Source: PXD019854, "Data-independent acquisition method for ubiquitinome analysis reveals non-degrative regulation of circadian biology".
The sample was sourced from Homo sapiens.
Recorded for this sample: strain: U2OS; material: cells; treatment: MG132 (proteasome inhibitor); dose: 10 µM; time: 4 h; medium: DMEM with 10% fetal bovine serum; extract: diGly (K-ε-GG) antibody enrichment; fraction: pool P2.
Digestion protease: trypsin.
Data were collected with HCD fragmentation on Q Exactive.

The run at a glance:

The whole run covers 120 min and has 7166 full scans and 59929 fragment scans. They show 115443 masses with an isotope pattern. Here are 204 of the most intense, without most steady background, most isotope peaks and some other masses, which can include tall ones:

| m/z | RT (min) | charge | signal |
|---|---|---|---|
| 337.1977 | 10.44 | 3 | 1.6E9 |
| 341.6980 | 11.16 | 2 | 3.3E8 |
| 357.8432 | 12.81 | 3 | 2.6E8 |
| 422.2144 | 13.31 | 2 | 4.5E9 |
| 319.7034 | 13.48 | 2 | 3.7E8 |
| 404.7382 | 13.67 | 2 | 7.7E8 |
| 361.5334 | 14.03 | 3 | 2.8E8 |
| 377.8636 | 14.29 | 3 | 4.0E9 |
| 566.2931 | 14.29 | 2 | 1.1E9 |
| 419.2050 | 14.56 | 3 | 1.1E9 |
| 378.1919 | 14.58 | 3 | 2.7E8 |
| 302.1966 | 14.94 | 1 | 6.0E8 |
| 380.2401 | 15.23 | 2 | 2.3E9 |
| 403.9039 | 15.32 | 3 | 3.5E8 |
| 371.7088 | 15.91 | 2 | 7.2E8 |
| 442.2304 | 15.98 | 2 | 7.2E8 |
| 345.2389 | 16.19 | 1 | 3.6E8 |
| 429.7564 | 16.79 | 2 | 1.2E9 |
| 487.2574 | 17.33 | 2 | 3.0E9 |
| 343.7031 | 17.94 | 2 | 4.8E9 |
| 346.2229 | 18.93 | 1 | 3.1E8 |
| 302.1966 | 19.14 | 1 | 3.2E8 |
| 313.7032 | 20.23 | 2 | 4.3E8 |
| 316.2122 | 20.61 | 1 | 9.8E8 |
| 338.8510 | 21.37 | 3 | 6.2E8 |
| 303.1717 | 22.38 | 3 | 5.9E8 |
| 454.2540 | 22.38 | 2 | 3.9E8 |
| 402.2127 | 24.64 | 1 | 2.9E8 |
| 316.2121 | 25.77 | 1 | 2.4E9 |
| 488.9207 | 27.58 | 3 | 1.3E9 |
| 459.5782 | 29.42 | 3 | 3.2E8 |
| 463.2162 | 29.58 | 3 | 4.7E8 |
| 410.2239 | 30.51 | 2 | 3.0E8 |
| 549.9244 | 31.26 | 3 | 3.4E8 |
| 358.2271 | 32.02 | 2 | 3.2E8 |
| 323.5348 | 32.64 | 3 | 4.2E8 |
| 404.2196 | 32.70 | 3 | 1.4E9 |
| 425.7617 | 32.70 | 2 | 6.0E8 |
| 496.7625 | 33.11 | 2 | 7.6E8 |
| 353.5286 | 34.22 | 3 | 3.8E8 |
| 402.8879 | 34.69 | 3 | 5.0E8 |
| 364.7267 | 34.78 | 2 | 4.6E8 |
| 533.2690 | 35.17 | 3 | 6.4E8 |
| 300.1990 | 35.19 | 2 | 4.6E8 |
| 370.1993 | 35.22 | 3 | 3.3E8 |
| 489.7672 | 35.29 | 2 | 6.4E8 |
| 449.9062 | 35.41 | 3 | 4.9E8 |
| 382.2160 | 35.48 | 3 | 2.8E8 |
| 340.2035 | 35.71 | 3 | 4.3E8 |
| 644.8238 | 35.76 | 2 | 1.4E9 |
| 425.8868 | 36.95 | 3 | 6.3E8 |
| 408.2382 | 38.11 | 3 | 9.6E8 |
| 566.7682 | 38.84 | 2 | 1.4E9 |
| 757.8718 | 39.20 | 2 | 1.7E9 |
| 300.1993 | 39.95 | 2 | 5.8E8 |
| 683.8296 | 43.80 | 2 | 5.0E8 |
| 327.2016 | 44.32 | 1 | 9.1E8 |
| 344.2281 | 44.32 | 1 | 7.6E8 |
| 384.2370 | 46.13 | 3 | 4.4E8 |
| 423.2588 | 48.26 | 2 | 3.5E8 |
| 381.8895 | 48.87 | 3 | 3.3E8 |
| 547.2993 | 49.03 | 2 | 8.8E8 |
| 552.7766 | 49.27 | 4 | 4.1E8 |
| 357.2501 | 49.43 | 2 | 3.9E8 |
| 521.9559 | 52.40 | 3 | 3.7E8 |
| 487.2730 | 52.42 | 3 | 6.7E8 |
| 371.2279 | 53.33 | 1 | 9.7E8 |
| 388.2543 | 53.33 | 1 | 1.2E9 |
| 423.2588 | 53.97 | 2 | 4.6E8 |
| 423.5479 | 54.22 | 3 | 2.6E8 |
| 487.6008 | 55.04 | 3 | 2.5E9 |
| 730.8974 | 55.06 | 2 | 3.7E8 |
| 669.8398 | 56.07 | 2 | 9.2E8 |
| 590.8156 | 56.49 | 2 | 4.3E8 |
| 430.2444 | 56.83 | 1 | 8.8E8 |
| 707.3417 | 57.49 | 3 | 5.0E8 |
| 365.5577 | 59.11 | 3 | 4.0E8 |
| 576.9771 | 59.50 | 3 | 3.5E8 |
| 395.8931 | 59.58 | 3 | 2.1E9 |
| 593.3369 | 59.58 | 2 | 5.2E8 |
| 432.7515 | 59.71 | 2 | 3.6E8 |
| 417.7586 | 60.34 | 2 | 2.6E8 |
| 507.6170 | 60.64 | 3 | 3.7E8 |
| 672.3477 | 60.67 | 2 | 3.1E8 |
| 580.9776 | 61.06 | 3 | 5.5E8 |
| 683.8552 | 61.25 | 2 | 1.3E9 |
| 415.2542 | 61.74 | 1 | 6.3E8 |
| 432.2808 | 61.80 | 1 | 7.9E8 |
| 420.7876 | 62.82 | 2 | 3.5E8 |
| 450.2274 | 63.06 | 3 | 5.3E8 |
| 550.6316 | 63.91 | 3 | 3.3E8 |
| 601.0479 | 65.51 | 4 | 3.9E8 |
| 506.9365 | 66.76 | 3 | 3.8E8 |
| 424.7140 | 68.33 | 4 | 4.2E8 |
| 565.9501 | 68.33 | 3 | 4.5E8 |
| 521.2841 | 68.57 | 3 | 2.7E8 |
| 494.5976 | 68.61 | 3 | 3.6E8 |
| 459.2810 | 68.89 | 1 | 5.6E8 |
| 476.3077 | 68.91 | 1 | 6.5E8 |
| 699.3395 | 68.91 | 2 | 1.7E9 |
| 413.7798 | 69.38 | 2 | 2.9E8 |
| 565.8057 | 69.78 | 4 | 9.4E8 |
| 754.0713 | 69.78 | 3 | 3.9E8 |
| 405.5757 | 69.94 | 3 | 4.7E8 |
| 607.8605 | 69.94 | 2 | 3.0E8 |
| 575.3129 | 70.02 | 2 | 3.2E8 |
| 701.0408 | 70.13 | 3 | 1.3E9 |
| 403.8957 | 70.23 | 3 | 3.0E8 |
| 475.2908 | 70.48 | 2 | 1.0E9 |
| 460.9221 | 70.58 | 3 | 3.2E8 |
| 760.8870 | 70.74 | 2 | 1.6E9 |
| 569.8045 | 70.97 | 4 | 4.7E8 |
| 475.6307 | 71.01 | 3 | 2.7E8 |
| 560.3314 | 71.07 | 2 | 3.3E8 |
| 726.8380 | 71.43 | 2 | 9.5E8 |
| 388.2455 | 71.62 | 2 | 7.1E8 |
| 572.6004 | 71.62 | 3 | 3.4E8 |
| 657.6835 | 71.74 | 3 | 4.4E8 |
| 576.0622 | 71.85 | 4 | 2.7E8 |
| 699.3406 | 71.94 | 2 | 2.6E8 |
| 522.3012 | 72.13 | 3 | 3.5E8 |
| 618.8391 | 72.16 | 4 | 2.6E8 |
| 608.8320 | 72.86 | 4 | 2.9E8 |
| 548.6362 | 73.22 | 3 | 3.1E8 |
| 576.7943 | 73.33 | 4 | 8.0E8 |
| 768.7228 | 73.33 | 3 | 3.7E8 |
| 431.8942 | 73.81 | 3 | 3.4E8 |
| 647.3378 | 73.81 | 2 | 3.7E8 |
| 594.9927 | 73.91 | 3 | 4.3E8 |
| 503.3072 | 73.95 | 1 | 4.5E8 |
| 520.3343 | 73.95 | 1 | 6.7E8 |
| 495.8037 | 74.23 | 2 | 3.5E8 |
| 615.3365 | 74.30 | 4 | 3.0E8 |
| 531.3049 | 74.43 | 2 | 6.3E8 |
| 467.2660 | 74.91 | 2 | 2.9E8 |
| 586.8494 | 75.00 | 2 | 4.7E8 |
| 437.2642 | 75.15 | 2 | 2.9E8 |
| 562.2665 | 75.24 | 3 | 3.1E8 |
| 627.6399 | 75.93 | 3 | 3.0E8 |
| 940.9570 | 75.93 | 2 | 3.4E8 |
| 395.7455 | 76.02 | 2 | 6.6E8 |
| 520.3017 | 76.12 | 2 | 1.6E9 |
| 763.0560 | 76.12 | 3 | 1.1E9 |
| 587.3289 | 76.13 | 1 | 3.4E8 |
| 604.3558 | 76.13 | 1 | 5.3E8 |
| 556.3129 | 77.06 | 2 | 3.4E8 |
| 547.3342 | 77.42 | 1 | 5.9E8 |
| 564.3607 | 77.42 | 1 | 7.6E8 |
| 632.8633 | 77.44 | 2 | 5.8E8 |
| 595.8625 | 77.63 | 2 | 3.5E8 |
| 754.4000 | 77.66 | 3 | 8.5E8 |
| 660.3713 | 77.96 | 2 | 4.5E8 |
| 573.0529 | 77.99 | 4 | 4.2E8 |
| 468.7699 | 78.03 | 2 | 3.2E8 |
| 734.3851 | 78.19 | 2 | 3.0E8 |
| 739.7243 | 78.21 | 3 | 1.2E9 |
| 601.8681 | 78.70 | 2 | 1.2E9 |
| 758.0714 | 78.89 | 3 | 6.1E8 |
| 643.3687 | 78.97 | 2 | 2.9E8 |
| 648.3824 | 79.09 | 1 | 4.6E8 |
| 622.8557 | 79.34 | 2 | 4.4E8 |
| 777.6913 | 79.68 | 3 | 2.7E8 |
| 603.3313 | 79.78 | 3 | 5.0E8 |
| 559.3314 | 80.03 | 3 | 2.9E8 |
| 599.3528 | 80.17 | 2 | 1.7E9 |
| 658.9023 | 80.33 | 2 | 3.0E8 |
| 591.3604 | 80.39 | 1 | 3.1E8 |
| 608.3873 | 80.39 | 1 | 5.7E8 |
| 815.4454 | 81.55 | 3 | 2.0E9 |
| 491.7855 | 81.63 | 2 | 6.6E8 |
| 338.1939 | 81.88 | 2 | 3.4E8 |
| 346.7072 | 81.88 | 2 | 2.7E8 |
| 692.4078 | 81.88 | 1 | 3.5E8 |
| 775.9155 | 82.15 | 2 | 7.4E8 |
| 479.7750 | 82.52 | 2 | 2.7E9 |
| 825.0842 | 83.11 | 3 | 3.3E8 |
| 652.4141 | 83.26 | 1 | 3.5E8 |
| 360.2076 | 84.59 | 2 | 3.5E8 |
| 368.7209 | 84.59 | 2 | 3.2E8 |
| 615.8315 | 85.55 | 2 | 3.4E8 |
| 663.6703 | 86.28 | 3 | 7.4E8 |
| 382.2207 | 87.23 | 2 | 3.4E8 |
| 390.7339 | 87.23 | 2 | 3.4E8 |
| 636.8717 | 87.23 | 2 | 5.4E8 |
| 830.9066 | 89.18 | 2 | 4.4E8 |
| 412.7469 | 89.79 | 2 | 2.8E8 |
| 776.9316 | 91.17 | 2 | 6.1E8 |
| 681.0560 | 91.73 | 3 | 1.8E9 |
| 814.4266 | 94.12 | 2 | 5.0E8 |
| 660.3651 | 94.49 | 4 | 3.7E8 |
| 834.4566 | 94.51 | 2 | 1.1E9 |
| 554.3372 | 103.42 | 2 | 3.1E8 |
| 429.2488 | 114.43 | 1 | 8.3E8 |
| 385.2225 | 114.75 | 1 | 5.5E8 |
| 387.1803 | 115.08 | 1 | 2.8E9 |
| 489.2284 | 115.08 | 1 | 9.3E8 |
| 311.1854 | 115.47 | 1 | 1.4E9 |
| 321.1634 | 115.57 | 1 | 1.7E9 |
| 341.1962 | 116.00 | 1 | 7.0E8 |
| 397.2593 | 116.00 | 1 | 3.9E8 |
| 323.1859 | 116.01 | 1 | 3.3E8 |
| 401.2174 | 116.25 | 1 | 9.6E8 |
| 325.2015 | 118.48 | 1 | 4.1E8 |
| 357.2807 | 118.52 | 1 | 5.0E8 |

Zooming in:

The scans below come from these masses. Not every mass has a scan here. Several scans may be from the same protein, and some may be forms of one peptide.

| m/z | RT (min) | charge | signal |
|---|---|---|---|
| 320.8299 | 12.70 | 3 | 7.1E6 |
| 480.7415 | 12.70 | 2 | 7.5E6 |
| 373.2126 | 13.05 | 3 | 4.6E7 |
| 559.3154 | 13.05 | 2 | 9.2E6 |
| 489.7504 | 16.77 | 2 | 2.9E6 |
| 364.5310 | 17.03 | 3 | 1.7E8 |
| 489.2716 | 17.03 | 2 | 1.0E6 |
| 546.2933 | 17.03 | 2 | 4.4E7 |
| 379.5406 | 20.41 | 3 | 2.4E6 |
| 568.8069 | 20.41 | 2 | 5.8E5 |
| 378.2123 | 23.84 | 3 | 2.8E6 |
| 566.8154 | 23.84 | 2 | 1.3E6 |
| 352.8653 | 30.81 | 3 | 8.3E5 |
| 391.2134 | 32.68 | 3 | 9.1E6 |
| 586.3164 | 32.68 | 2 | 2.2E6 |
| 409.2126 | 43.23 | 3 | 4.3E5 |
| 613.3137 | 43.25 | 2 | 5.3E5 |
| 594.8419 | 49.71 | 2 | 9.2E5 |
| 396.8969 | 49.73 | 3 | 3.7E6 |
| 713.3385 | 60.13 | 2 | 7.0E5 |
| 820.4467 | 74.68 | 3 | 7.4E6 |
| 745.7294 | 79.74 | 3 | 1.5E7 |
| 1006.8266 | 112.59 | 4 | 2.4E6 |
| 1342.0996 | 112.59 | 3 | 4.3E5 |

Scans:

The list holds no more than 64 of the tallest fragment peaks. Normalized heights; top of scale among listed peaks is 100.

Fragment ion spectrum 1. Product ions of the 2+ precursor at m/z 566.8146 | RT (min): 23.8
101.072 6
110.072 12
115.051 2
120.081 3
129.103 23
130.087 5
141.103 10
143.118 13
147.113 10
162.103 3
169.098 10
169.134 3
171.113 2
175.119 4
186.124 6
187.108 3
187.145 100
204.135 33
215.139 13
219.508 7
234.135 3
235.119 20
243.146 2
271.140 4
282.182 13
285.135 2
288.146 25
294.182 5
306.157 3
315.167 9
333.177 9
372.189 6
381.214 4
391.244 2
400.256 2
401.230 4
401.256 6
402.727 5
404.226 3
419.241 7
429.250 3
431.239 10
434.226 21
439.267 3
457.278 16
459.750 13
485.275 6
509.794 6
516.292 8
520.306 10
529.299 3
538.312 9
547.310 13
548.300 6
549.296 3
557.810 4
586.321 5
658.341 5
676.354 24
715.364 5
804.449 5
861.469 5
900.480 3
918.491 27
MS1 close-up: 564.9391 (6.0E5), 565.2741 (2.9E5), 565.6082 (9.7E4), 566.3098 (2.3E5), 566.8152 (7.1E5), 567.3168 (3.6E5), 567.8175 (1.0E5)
Peak labels:
  147.11 y1+ +K
  204.14 y2+ +G
  333.18 y3+ +E
  434.23 y4+ +T
  547.31 y5+ +I
  676.35 y6+ +E
  918.49 y7+ +K[GG]
  459.75 y7++
  516.29 y8++ +L
  215.14 b2+ +TL
  457.28 b3+ +K[GG]
  586.32 b4+ +E
  129.10 y1-H2O+
  130.09 y1-NH3+
  186.12 y2-H2O+
  187.11 y2-NH3+
  315.17 y3-H2O+
  529.30 y5-H2O+
  658.34 y6-H2O+
  900.48 y7-H2O+
  439.27 b3-H2O+
  187.15 a2+
  557.81 p-H2O++
  372.19 int K[GG]E
  485.28 int LK[GG]E
Peptide: TLK[GG]EITEGK - 99%

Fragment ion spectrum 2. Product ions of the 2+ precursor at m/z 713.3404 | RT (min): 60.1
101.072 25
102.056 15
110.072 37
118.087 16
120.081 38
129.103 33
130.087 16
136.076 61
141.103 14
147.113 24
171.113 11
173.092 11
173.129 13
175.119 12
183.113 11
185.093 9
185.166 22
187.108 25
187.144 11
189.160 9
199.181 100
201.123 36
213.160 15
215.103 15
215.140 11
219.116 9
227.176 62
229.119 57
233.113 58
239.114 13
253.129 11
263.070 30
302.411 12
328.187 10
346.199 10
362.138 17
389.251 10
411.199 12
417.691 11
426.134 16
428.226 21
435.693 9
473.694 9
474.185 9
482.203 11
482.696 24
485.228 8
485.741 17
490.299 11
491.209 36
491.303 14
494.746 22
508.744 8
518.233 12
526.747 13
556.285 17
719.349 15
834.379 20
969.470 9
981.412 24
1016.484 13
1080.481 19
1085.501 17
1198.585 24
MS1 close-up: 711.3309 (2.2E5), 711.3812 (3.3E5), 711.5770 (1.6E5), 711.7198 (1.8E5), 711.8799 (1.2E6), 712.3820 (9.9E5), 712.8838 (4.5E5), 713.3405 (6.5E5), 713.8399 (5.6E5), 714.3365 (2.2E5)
Peak labels:
  118.09 y1+ +V
  233.11 y2+ +D
  346.20 y3+ +L
  428.23 b3+ +K[GG]GQ
  556.29 b4+ +Q
  719.35 b5+ +Y
  834.38 b6+ +D
  417.69 b6++
  981.41 b7+ +M[Oxidation]
  491.21 b7++
  1080.48 b8+ +V
  215.10 y2-H2O+
  328.19 y3-H2O+
  411.20 b3-NH3+
  482.20 b7-H2O++
  482.70 b7-NH3++
  1016.48 b8-CH4SO+
  362.14 int DM[Oxidation]V
  426.13 int YDM[Oxidation]
  101.07 immonium Q
  136.08 immonium Y
Peptide: K[GG]GQQYDM[Oxidation]VLDV - 99%

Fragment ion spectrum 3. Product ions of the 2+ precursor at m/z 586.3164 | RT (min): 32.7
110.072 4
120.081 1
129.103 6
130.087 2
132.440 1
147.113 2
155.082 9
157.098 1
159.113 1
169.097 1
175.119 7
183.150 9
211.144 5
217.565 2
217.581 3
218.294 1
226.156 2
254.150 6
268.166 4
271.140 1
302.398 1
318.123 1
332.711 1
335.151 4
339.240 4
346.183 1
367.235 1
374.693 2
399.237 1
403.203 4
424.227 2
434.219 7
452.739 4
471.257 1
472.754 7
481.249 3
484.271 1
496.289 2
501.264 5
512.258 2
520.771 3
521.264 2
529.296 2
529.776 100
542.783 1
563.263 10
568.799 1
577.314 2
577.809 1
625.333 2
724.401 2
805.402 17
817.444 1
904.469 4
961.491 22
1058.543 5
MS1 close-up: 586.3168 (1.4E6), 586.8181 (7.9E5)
Peak labels:
  175.12 y1+ +R
  335.15 y2+ +C[Carbamidomethyl]
  434.22 y3+ +V
  563.26 y4+ +E
  805.40 y5+ +K[GG]
  403.20 y5++
  904.47 y6+ +V
  452.74 y6++
  961.49 y7+ +G
  481.25 y7++
  1058.54 y8+ +P
  529.78 y8++
  211.14 b2+ +LP
  268.17 b3+ +G
  367.24 b4+ +V
  318.12 y2-NH3+
  520.77 y8-H2O++
  521.26 y8-NH3++
  183.15 a2+
  339.24 a4+
  577.31 p-H2O++
  577.81 p-NH3++
  129.10 int GV-CO
  155.08 int PG
  157.10 int GV
  254.15 int PGV
  399.24 int GVK[GG]
  471.26 int VK[GG]E
  496.29 int PGVK[GG]
  625.33 int PGVK[GG]E
  724.40 int PGVK[GG]EV
Peptide: LPGVK[GG]EVC[Carbamidomethyl]R - 99%

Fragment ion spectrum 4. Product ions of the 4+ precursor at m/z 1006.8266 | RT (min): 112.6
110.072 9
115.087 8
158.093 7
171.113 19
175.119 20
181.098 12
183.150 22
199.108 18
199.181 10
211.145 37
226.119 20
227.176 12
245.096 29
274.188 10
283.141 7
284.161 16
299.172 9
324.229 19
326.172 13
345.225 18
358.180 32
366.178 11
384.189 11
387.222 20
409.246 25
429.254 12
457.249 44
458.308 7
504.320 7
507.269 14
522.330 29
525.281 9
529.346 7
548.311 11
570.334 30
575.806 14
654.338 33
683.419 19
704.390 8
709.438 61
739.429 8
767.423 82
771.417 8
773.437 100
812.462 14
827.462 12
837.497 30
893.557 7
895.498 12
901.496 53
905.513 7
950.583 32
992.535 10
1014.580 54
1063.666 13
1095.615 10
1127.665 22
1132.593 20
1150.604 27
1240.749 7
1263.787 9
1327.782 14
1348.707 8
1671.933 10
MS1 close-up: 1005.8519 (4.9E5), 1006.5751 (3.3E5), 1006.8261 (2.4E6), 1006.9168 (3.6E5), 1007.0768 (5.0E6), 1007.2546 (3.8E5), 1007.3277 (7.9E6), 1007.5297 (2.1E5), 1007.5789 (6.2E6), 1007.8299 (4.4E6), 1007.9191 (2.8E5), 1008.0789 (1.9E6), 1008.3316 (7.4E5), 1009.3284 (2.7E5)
Peak labels:
  175.12 y1+ +R
  274.19 y2+ +V
  345.23 y3+ +A
  458.31 y4+ +L
  529.35 y5+ +A
  773.44 y7+ +PM[Oxidation]
  387.22 y7++
  901.50 y8+ +Q
  1014.58 y9+ +I
  1127.67 y10+ +L
  1240.75 y11+ +L
  1327.78 y12+ +S
  299.17 b3+ +NAL
  507.27 b5+ +AH
  654.34 b6+ +F
  767.42 b7+ +L
  992.54 b9+ +PQ
  525.28 b10++ +G
  1150.60 b11+ +T
  575.81 b11++
  1348.71 b13+ +PT
  1671.93 b16+ +PLI
  709.44 y7-CH4SO+
  837.50 y8-CH4SO+
  950.58 y9-CH4SO+
  1063.67 y10-CH4SO+
  1263.79 y12-CH4SO+
  1132.59 b11-H2O+
  771.42 b15-NH3++
  827.46 b16-H2O++
  158.09 a2+
  739.43 a7+
  171.11 int AV
  181.10 int TP-H2O
  183.15 int LP-CO
  199.11 int TP
  199.18 int LI-CO
  211.15 int LP
  226.12 int PQ
  227.18 int LI
  245.10 int PM[Oxidation]
  283.14 int PQG
  324.23 int PLI
  358.18 int IPM[Oxidation]
  384.19 int PQGT
  409.25 int PTPL
  457.25 int PM[Oxidation]LV
  522.33 int PTPLI
  570.33 int PM[Oxidation]LVI
  683.42 int PM[Oxidation]LVII
  110.07 immonium H
Peptide: NALAHFLPQGTPTPLIPM[Oxidation]LVIIETISLLIQPM[Oxidation]ALAVR - 99%

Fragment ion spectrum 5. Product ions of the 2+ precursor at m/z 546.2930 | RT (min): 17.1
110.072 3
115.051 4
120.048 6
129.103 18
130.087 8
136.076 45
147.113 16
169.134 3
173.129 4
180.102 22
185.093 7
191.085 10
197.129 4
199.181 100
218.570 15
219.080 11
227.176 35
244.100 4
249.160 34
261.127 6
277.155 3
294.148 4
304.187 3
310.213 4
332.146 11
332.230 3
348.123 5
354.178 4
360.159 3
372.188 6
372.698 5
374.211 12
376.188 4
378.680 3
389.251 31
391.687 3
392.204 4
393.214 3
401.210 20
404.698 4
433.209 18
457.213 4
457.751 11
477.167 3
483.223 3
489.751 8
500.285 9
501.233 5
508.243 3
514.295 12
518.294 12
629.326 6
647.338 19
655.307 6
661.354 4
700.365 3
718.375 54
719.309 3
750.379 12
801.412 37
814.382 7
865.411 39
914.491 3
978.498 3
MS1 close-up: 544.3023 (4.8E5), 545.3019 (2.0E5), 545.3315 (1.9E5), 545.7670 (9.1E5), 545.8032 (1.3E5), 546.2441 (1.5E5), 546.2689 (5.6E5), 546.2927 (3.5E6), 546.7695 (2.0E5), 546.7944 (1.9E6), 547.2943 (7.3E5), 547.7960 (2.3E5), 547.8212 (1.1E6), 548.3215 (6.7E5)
Peak labels:
  147.11 y1+ +K
  389.25 y2+ +K[GG]
  518.29 y3+ +E
  647.34 y4+ +E
  718.38 y5+ +A
  865.41 y6+ +M[Oxidation]
  433.21 y6++
  978.50 y7+ +L
  489.75 y7++
  227.18 b2+ +LL
  374.21 b3+ +M[Oxidation]
  129.10 y1-H2O+
  130.09 y1-NH3+
  500.29 y3-H2O+
  629.33 y4-H2O+
  700.37 y5-H2O+
  801.41 y6-CH4SO+
  401.21 y6-CH4SO++
  914.49 y7-CH4SO+
  457.75 y7-CH4SO++
  310.21 b3-CH4SO+
  199.18 a2+
  514.30 p-CH4SO++
  191.09 int M[Oxidation]A-CO
  219.08 int M[Oxidation]A
  261.13 int LM[Oxidation]
  348.12 int M[Oxidation]AE
  354.18 int EK[GG]-H2O
  372.19 int EK[GG]
  477.17 int M[Oxidation]AEE
  483.22 int EEK[GG]-H2O
  501.23 int EEK[GG]
Peptide: LLM[Oxidation]AEEK[GG]K - 85%; LIM[Oxidation]AEEK[GG]K - 10%
The sequence fits with Ile and with Leu.

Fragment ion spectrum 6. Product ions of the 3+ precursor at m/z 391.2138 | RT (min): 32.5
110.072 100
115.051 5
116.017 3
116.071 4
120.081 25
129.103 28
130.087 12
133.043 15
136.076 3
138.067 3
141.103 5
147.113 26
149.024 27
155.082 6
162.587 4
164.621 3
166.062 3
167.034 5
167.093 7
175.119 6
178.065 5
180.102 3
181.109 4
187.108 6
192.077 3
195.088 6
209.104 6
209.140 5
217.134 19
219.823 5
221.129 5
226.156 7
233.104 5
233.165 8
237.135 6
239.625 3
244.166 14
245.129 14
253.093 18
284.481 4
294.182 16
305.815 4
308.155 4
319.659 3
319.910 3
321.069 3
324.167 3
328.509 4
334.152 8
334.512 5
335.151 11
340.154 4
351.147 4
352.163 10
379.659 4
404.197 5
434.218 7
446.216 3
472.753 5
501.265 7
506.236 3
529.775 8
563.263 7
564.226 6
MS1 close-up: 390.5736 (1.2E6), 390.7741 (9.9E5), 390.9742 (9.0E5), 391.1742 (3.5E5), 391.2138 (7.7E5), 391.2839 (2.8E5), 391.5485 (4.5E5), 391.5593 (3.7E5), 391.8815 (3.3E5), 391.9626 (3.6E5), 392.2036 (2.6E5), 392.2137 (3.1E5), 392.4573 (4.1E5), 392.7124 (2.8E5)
Same neutral mass as scan 3, at another charge and at about the same time. Recurring here: scan 3's y1+, y2+, y3+, y4+ and y8++.
Peak labels:
  175.12 y1+ +R
  335.15 y2+ +C[Carbamidomethyl]
  434.22 y3+ +V
  563.26 y4+ +E
  529.78 y8++
  133.04 immonium C(cam)
Peptide: LPGVK[GG]EVC[Carbamidomethyl]R - 90%

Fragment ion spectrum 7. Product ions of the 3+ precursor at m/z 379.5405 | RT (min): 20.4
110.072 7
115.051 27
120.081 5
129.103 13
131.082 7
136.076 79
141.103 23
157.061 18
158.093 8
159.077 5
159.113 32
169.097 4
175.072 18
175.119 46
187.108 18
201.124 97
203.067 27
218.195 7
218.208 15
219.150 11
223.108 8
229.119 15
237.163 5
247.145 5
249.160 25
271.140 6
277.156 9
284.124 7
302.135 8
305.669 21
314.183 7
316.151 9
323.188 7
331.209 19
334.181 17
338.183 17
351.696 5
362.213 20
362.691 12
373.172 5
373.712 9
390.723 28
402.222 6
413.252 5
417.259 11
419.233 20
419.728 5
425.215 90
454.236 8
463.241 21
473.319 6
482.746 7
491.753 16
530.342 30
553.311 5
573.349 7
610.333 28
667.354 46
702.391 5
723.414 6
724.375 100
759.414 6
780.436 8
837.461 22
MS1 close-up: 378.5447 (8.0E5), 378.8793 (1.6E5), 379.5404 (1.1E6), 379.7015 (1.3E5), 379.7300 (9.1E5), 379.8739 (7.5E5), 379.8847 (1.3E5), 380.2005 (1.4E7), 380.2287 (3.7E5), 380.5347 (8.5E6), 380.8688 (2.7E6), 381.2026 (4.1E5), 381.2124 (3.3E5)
Peak labels:
  175.12 y1+ +R
  331.21 y3+ +GV
  573.35 y4+ +K[GG]
  702.39 y5+ +E
  351.70 y5++
  759.41 y6+ +G
  277.16 b2+ +YL
  158.09 y1-NH3+
  314.18 y3-NH3+
  249.16 a2+
  136.08 immonium Y
Peptide: YLTGEK[GG]GVR - 99%

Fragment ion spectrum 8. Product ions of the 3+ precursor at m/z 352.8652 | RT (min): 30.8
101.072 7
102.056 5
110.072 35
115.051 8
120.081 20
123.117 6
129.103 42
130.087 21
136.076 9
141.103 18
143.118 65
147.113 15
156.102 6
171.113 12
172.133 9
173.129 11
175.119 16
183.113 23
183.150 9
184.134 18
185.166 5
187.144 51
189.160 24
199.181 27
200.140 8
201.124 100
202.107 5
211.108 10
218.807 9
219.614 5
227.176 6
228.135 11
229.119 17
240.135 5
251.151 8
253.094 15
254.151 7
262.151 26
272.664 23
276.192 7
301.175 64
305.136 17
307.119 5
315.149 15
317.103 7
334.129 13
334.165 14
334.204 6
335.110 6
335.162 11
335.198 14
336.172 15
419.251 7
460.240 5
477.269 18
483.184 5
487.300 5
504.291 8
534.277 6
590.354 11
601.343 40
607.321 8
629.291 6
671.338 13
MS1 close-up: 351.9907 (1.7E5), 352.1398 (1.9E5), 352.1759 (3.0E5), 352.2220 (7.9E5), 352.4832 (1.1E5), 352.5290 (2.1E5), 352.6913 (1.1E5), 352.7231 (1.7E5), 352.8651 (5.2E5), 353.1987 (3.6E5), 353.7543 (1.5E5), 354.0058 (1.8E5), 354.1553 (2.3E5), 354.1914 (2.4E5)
Peak labels:
  175.12 y1+ +R
  487.30 y4+ +PSK
  272.66 y5++ +G
  601.34 y6+ +G
  301.18 y6++
  229.12 b2+ +DI
  211.11 b2-H2O+
  201.12 a2+
Peptide: DILNGGPSKR - 90%

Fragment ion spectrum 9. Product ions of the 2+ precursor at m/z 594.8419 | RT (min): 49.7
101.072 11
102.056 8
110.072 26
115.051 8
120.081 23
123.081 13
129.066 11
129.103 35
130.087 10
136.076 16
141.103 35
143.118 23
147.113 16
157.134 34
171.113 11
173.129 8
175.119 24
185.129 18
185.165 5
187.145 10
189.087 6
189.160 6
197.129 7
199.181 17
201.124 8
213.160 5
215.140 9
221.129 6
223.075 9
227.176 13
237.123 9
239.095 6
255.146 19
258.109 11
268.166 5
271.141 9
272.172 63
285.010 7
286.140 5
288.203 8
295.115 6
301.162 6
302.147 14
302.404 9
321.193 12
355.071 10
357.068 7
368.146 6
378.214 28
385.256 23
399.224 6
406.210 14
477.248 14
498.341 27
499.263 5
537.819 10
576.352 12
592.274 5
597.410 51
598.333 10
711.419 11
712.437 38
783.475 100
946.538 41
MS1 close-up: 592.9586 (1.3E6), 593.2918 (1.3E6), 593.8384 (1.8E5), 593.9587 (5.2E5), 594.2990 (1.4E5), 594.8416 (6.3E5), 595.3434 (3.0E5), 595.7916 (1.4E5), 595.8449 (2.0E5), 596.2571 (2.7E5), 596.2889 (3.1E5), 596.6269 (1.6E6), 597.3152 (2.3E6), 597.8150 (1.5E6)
Peak labels:
  175.12 y1+ +R
  272.17 y2+ +P
  385.26 y3+ +I
  498.34 y4+ +I
  597.41 y5+ +V
  712.44 y6+ +D
  783.48 y7+ +A
  946.54 y8+ +Y
  406.21 b2+ +K[GG]Y
  477.25 b3+ +A
  592.27 b4+ +D
  255.15 y2-NH3+
  378.21 a2+
  185.17 int VI-CO
  199.18 int II-CO
  213.16 int VI
  227.18 int II
  286.14 int ADV
  399.22 int ADVI
  136.08 immonium Y
Peptide: K[GG]YADVIIPR - 99%

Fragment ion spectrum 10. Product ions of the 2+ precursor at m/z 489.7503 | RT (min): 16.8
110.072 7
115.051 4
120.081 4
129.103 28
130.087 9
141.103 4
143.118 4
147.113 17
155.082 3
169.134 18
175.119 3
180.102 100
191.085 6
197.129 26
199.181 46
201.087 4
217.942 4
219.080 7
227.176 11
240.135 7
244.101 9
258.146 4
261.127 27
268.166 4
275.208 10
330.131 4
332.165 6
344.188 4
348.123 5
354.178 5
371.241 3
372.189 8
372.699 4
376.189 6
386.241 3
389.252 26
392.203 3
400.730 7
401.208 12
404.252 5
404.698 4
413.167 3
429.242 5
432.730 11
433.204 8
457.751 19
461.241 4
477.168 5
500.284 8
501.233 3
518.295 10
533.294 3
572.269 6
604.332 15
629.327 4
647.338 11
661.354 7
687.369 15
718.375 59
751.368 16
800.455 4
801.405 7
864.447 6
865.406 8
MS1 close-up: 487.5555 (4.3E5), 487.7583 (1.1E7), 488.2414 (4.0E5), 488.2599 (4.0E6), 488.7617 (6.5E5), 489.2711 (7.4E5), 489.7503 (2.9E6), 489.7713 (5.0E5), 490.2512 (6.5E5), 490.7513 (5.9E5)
Peak labels:
  147.11 y1+ +K
  389.25 y2+ +K[GG]
  518.30 y3+ +E
  647.34 y4+ +E
  718.38 y5+ +A
  865.41 y6+ +M[Oxidation]
  433.20 y6++
  261.13 b2+ +LM[Oxidation]
  332.17 b3+ +A
  129.10 y1-H2O+
  130.09 y1-NH3+
  371.24 y2-H2O+
  500.28 y3-H2O+
  629.33 y4-H2O+
  401.21 y6-CH4SO++
  197.13 b2-CH4SO+
  268.17 b3-CH4SO+
  457.75 p-CH4SO++
  330.13 int AEE
  348.12 int M[Oxidation]AE
  477.17 int M[Oxidation]AEE
  501.23 int EEK[GG]
  572.27 int AEEK[GG]
Peptide: LM[Oxidation]AEEK[GG]K - 50%; IM[Oxidation]AEEK[GG]K - 50%
The sequence fits with Ile and with Leu.

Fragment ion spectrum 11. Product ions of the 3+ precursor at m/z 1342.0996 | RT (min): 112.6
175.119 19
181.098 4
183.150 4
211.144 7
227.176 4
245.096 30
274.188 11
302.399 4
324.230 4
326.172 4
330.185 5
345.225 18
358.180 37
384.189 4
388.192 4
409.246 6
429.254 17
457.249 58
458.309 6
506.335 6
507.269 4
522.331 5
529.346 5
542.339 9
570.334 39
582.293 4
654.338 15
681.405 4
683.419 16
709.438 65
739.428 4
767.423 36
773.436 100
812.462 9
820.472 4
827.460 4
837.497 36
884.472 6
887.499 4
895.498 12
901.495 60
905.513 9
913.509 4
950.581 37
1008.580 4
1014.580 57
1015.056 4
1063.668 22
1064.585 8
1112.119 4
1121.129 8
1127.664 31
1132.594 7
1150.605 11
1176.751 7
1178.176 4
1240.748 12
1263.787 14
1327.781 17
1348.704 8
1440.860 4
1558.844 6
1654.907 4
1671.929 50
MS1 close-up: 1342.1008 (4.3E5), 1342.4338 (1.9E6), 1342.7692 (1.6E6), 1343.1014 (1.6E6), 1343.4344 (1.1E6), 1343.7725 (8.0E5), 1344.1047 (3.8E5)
The same neutral mass as scan 4, in a different charge state and at about the same time. Recurring here: that scan's y4+, y5+, y7+, y8+, y9+, y10+, y11+ and y12+.
Peak labels:
  175.12 y1+ +R
  274.19 y2+ +V
  345.23 y3+ +A
  458.31 y4+ +L
  529.35 y5+ +A
  773.44 y7+ +PM[Oxidation]
  901.50 y8+ +Q
  1014.58 y9+ +I
  1127.66 y10+ +L
  1240.75 y11+ +L
  1327.78 y12+ +S
  1440.86 y13+ +I
  507.27 b5+
  654.34 b6+ +F
  767.42 b7+ +L
  1150.61 b11+
  1348.70 b13+ +PT
  1558.84 b15+ +PL
  1671.93 b16+ +I
  1015.06 b19++ +PM[Oxidation]L
  1064.59 b20++ +V
  1121.13 b21++ +I
  330.19 y6-NH3++
  709.44 y7-CH4SO+
  837.50 y8-CH4SO+
  884.47 y8-NH3+
  950.58 y9-CH4SO+
  1063.67 y10-CH4SO+
  1176.75 y11-CH4SO+
  1263.79 y12-CH4SO+
  1132.59 b11-H2O+
  1654.91 b16-NH3+
  827.46 b16-H2O++
  1112.12 b21-H2O++
  739.43 a7+
  183.15 int LP-CO
  211.14 int LP
  227.18 int LI
  245.10 int PM[Oxidation]
  324.23 int PLI
  358.18 int IPM[Oxidation]
  384.19 int PQGT
  409.25 int PTPL
  457.25 int PM[Oxidation]LV
  522.33 int PTPLI
  570.33 int PM[Oxidation]LVI
  582.29 int PQGTPT
  681.41 int PLIPM[Oxidation]L
  683.42 int PM[Oxidation]LVII
Peptide: NALAHFLPQGTPTPLIPM[Oxidation]LVIIETISLLIQPM[Oxidation]ALAVR - 99%

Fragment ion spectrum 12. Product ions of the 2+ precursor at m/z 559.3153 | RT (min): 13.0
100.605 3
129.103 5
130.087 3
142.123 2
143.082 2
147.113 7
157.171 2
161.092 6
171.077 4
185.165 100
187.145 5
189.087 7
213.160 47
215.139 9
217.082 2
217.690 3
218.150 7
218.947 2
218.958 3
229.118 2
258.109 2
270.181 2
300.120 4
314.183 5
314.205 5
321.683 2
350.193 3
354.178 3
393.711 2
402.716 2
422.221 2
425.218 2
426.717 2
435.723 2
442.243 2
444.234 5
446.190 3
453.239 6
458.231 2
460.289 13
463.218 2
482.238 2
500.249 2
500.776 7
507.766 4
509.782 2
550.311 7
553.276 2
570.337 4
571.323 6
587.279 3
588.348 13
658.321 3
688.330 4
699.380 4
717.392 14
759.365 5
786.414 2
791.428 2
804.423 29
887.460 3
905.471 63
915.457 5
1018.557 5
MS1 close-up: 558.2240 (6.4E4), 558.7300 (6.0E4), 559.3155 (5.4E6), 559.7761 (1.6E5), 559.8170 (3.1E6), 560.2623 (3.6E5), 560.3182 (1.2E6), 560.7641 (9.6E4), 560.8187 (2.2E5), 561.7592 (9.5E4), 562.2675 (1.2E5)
Peak labels:
  147.11 y1+ +K
  218.15 y2+ +A
  460.29 y3+ +K[GG]
  588.35 y4+ +Q
  717.39 y5+ +E
  804.42 y6+ +S
  402.72 y6++
  905.47 y7+ +T
  453.24 y7++
  1018.56 y8+ +L
  509.78 y8++
  213.16 b2+ +VL
  314.21 b3+ +T
  129.10 y1-H2O+
  130.09 y1-NH3+
  570.34 y4-H2O+
  571.32 y4-NH3+
  699.38 y5-H2O+
  350.19 y5-H2O++
  786.41 y6-H2O+
  393.71 y6-H2O++
  887.46 y7-H2O+
  444.23 y7-H2O++
  500.78 y8-H2O++
  185.17 a2+
  550.31 p-H2O++
  161.09 int TS-CO
  171.08 int TS-H2O
  187.15 int LT-CO
  189.09 int TS
  215.14 int LT
  217.08 int SE
  258.11 int EQ
  314.18 int K[GG]A
  442.24 int QK[GG]A
  446.19 int TSEQ
  482.24 int EQK[GG]-H2O
  500.25 int EQK[GG]
  587.28 int SEQK[GG]
Peptide: VLTSEQK[GG]AK - 99%

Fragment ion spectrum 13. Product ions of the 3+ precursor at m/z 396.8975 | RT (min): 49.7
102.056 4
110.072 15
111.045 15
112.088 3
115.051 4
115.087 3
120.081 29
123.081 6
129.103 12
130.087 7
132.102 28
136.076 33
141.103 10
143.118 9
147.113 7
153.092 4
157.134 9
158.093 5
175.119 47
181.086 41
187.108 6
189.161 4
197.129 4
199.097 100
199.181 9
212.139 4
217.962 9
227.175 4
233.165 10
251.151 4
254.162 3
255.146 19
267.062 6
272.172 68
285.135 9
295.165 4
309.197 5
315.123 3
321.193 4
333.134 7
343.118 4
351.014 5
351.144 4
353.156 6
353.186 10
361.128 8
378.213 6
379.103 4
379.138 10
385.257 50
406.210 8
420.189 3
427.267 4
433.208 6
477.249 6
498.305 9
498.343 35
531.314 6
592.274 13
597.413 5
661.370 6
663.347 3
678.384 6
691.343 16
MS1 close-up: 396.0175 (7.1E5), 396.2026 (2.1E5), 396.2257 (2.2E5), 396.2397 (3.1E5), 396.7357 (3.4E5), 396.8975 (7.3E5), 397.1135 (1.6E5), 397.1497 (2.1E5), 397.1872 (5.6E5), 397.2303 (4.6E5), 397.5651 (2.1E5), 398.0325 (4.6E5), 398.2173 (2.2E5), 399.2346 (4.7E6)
The same neutral mass as scan 9, in a different charge state and at about the same time. Recurring here: scan 9's b2+, b3+, b4+, y1+, y2+, y3+, y4+ and y5+.
Peak labels:
  175.12 y1+ +R
  272.17 y2+ +P
  385.26 y3+ +I
  498.34 y4+ +I
  597.41 y5+ +V
  406.21 b2+ +K[GG]Y
  477.25 b3+ +A
  592.27 b4+ +D
  691.34 b5+ +V
  158.09 y1-NH3+
  254.16 y2-H2O+
  255.15 y2-NH3+
  378.21 a2+
  663.35 a5+
  112.09 immonium R-NH3
  136.08 immonium Y
Peptide: K[GG]YADVIIPR - 99%

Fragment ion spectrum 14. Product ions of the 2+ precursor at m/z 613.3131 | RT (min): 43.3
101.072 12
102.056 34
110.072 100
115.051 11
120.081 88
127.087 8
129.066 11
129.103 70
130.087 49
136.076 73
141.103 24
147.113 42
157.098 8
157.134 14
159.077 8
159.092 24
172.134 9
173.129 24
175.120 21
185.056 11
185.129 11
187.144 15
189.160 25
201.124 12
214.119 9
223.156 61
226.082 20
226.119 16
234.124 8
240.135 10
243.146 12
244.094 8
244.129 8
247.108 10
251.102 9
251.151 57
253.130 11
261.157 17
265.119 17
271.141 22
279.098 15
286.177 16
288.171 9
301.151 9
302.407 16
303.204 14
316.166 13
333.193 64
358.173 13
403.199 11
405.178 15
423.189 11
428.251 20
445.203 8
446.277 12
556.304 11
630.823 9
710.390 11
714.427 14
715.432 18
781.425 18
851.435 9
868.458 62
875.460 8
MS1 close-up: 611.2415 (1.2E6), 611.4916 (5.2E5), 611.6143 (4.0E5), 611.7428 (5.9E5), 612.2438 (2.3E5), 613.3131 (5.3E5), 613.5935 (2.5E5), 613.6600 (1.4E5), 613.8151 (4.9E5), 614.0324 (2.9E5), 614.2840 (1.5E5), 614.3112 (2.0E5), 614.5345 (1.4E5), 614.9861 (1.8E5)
Peak labels:
  147.11 y1+ +K
  333.19 y2+ +W
  446.28 y3+ +I
  710.39 y5+ +TY
  781.43 y6+ +A
  868.46 y7+ +S
  358.17 b2+ +DK[GG]
  445.20 b3+ +S
  129.10 y1-H2O+
  130.09 y1-NH3+
  316.17 y2-NH3+
  851.44 y7-NH3+
  423.19 int SATY
  136.08 immonium Y
  159.09 immonium W
Peptide: DK[GG]SATYIWK - 99%

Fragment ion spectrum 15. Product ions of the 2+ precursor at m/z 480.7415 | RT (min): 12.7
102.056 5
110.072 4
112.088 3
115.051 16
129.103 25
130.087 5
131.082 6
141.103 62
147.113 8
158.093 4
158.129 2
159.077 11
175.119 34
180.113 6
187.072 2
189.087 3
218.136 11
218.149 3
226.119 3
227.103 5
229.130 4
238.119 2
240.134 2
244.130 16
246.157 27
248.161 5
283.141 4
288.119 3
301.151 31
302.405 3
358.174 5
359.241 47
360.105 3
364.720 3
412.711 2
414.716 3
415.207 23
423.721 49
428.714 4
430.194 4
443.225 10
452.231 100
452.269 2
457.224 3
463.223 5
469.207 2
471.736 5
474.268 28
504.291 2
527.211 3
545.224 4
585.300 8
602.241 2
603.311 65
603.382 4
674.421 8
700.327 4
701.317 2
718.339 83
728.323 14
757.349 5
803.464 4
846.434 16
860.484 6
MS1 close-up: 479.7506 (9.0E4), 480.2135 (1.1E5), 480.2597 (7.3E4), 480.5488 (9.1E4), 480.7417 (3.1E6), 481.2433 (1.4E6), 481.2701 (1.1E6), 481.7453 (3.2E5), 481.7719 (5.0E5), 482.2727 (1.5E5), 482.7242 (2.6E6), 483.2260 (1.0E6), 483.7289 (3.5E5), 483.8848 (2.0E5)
Peak labels:
  175.12 y1+ +R
  246.16 y2+ +A
  359.24 y3+ +I
  474.27 y4+ +D
  603.31 y5+ +E
  718.34 y6+ +D
  358.17 b2+ +K[GG]D
  602.24 b4+ +ED
  158.09 y1-NH3+
  229.13 y2-NH3+
  585.30 y5-H2O+
  700.33 y6-H2O+
  701.32 y6-NH3+
  469.21 b3-H2O+
  471.74 p-H2O++
  360.11 int DED
  102.06 immonium E
  112.09 immonium R-NH3
Peptide: K[GG]DEDIAR - 99%

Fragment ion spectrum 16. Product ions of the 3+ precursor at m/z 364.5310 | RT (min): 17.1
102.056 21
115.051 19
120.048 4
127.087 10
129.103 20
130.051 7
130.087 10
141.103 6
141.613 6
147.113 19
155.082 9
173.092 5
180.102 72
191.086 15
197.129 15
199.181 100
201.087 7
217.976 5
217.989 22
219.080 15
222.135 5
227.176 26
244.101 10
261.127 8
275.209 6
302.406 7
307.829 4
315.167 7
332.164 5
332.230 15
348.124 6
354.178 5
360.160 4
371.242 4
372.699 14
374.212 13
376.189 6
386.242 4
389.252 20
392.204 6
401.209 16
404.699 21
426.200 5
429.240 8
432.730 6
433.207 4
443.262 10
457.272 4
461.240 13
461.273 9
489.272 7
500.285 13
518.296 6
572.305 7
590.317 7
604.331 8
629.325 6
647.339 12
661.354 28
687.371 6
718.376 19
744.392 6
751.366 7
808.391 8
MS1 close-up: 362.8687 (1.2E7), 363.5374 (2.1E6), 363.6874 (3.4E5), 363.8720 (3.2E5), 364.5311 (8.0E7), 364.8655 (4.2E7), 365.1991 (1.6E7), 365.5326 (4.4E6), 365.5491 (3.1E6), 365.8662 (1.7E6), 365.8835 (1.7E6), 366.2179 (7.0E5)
The same neutral mass as scan 5, at another charge and at about the same time. Shared peaks include that scan's b2+, b3+, y1+, y2+, y3+, y4+, y5+ and y6++.
Peak labels:
  147.11 y1+ +K
  389.25 y2+ +K[GG]
  518.30 y3+ +E
  647.34 y4+ +E
  718.38 y5+ +A
  433.21 y6++ +M[Oxidation]
  227.18 b2+ +LL
  374.21 b3+ +M[Oxidation]
  129.10 y1-H2O+
  130.09 y1-NH3+
  371.24 y2-H2O+
  500.29 y3-H2O+
  629.33 y4-H2O+
  315.17 y4-H2O++
  401.21 y6-CH4SO++
  199.18 a2+
  332.16 int LM[Oxidation]A
  348.12 int M[Oxidation]AE
  102.06 immonium E
Peptide: LLM[Oxidation]AEEK[GG]K - 85%; LIM[Oxidation]AEEK[GG]K - 10%
The sequence fits with Ile and with Leu.

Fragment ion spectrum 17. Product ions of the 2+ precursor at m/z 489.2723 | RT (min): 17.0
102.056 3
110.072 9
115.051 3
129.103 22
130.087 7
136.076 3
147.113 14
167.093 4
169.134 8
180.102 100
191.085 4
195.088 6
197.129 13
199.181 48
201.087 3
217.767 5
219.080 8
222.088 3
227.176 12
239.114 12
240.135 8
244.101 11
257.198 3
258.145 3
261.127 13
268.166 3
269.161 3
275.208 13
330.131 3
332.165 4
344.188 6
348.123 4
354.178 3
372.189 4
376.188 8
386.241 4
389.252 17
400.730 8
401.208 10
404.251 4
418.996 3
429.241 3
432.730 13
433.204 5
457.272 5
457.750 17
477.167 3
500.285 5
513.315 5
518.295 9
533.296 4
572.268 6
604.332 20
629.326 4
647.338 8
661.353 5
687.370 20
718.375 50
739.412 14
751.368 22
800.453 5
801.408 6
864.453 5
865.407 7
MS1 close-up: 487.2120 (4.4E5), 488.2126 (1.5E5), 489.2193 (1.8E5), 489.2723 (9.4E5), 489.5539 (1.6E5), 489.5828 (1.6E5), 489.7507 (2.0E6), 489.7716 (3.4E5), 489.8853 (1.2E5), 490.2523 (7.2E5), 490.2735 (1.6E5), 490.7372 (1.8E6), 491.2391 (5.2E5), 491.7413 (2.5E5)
Against scan 16, the neutral mass is about 114.04 Da lighter. Recurring here: that scan's b2+ and y1+. Moved by the same mass, divided by the ion's charge: that scan's y2+ to 275.21, y3+ to 404.25, y4+ to 533.30, y5+ to 604.33, y6++ to 376.19.
Peak labels:
  147.11 y1+ +K
  275.21 y2+ +K
  404.25 y3+ +E
  533.30 y4+ +E
  604.33 y5+ +A
  751.37 y6+ +M[Oxidation]
  376.19 y6++
  864.45 y7+ +L
  432.73 y7++
  227.18 b2+ +LL
  129.10 y1-H2O+
  130.09 y1-NH3+
  257.20 y2-H2O+
  386.24 y3-H2O+
  258.15 y4-H2O++
  687.37 y6-CH4SO+
  344.19 y6-CH4SO++
  800.45 y7-CH4SO+
  400.73 y7-CH4SO++
  199.18 a2+
  457.27 p-CH4SO++
  330.13 int AEE
  332.17 int LM[Oxidation]A
  348.12 int M[Oxidation]AE
  477.17 int M[Oxidation]AEE
  102.06 immonium E
Peptide: LLM[Oxidation]AEEKK - 85%; LIM[Oxidation]AEEKK - 10%
The sequence fits with Ile and with Leu.

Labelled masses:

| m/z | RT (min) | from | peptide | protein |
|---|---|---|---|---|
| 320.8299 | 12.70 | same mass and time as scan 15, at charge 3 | K[GG]DEDIAR | CCDC50 |
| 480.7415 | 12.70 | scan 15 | K[GG]DEDIAR | CCDC50 |
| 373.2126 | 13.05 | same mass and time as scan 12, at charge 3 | VLTSEQK[GG]AK | UCK2 |
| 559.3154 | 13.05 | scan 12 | VLTSEQK[GG]AK | UCK2 |
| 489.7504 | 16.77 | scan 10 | LM[Oxidation]AEEK[GG]K (I or L uncertain) | CCDC50 (or a close relative) |
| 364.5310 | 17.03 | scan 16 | LLM[Oxidation]AEEK[GG]K | CCDC50 (or a close relative) |
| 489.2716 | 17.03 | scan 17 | LLM[Oxidation]AEEKK | CCDC50 (or a close relative) |
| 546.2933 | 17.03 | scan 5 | LLM[Oxidation]AEEK[GG]K | CCDC50 (or a close relative) |
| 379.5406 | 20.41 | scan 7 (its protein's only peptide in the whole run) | YLTGEK[GG]GVR | EGLN1 (rests on one peptide) |
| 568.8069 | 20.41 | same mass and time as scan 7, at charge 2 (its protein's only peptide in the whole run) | YLTGEK[GG]GVR | EGLN1 (rests on one peptide) |
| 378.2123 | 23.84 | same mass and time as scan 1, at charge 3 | TLK[GG]EITEGK | UCK2 |
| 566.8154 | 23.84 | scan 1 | TLK[GG]EITEGK | UCK2 |
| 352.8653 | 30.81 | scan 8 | DILNGGPSKR | UCK2 |
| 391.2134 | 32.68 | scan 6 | LPGVK[GG]EVC[Carbamidomethyl]R | CCDC50 |
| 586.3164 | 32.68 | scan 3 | LPGVK[GG]EVC[Carbamidomethyl]R | CCDC50 |
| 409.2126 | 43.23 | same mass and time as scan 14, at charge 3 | DK[GG]SATYIWK | HAS2 |
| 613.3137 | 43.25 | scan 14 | DK[GG]SATYIWK | HAS2 |
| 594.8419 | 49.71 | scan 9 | K[GG]YADVIIPR | UCK2 (or a close relative) |
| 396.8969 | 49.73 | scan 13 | K[GG]YADVIIPR | UCK2 (or a close relative) |
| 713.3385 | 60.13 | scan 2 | K[GG]GQQYDM[Oxidation]VLDV | HAS2 |
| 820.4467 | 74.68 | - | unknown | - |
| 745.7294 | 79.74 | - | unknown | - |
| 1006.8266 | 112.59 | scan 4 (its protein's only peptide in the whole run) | NALAHFLPQGTPTPLIPM[Oxidation]LVIIETISLLIQPM[Oxidation]ALAVR | MT-ATP6 (rests on one peptide) |
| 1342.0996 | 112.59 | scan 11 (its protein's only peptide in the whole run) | NALAHFLPQGTPTPLIPM[Oxidation]LVIIETISLLIQPM[Oxidation]ALAVR | MT-ATP6 (rests on one peptide) |

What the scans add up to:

- Scans 1, 8, 9, 12 and 13: 4 peptides of Uridine-cytidine kinase 2 (UCK2, Q9BZX2). These scans cover residues 67-75, 97-105, 202-210 and 227-236 of its 261 residues. 1 of the peptides could also come from a close relative.
- Scans 2 and 14: 2 peptides of Hyaluronan synthase 2 (HAS2, Q92819). These scans cover residues 141-149 and 542-552 of its 552 residues.
- Scans 3, 5, 6, 10, 15, 16 and 17: 4 peptides of Coiled-coil domain-containing protein 50 (CCDC50, Q8IVM0). These scans cover residues 11-19, 108-114 and 208-215 of its 306 residues. 2 of the peptides could also come from a close relative.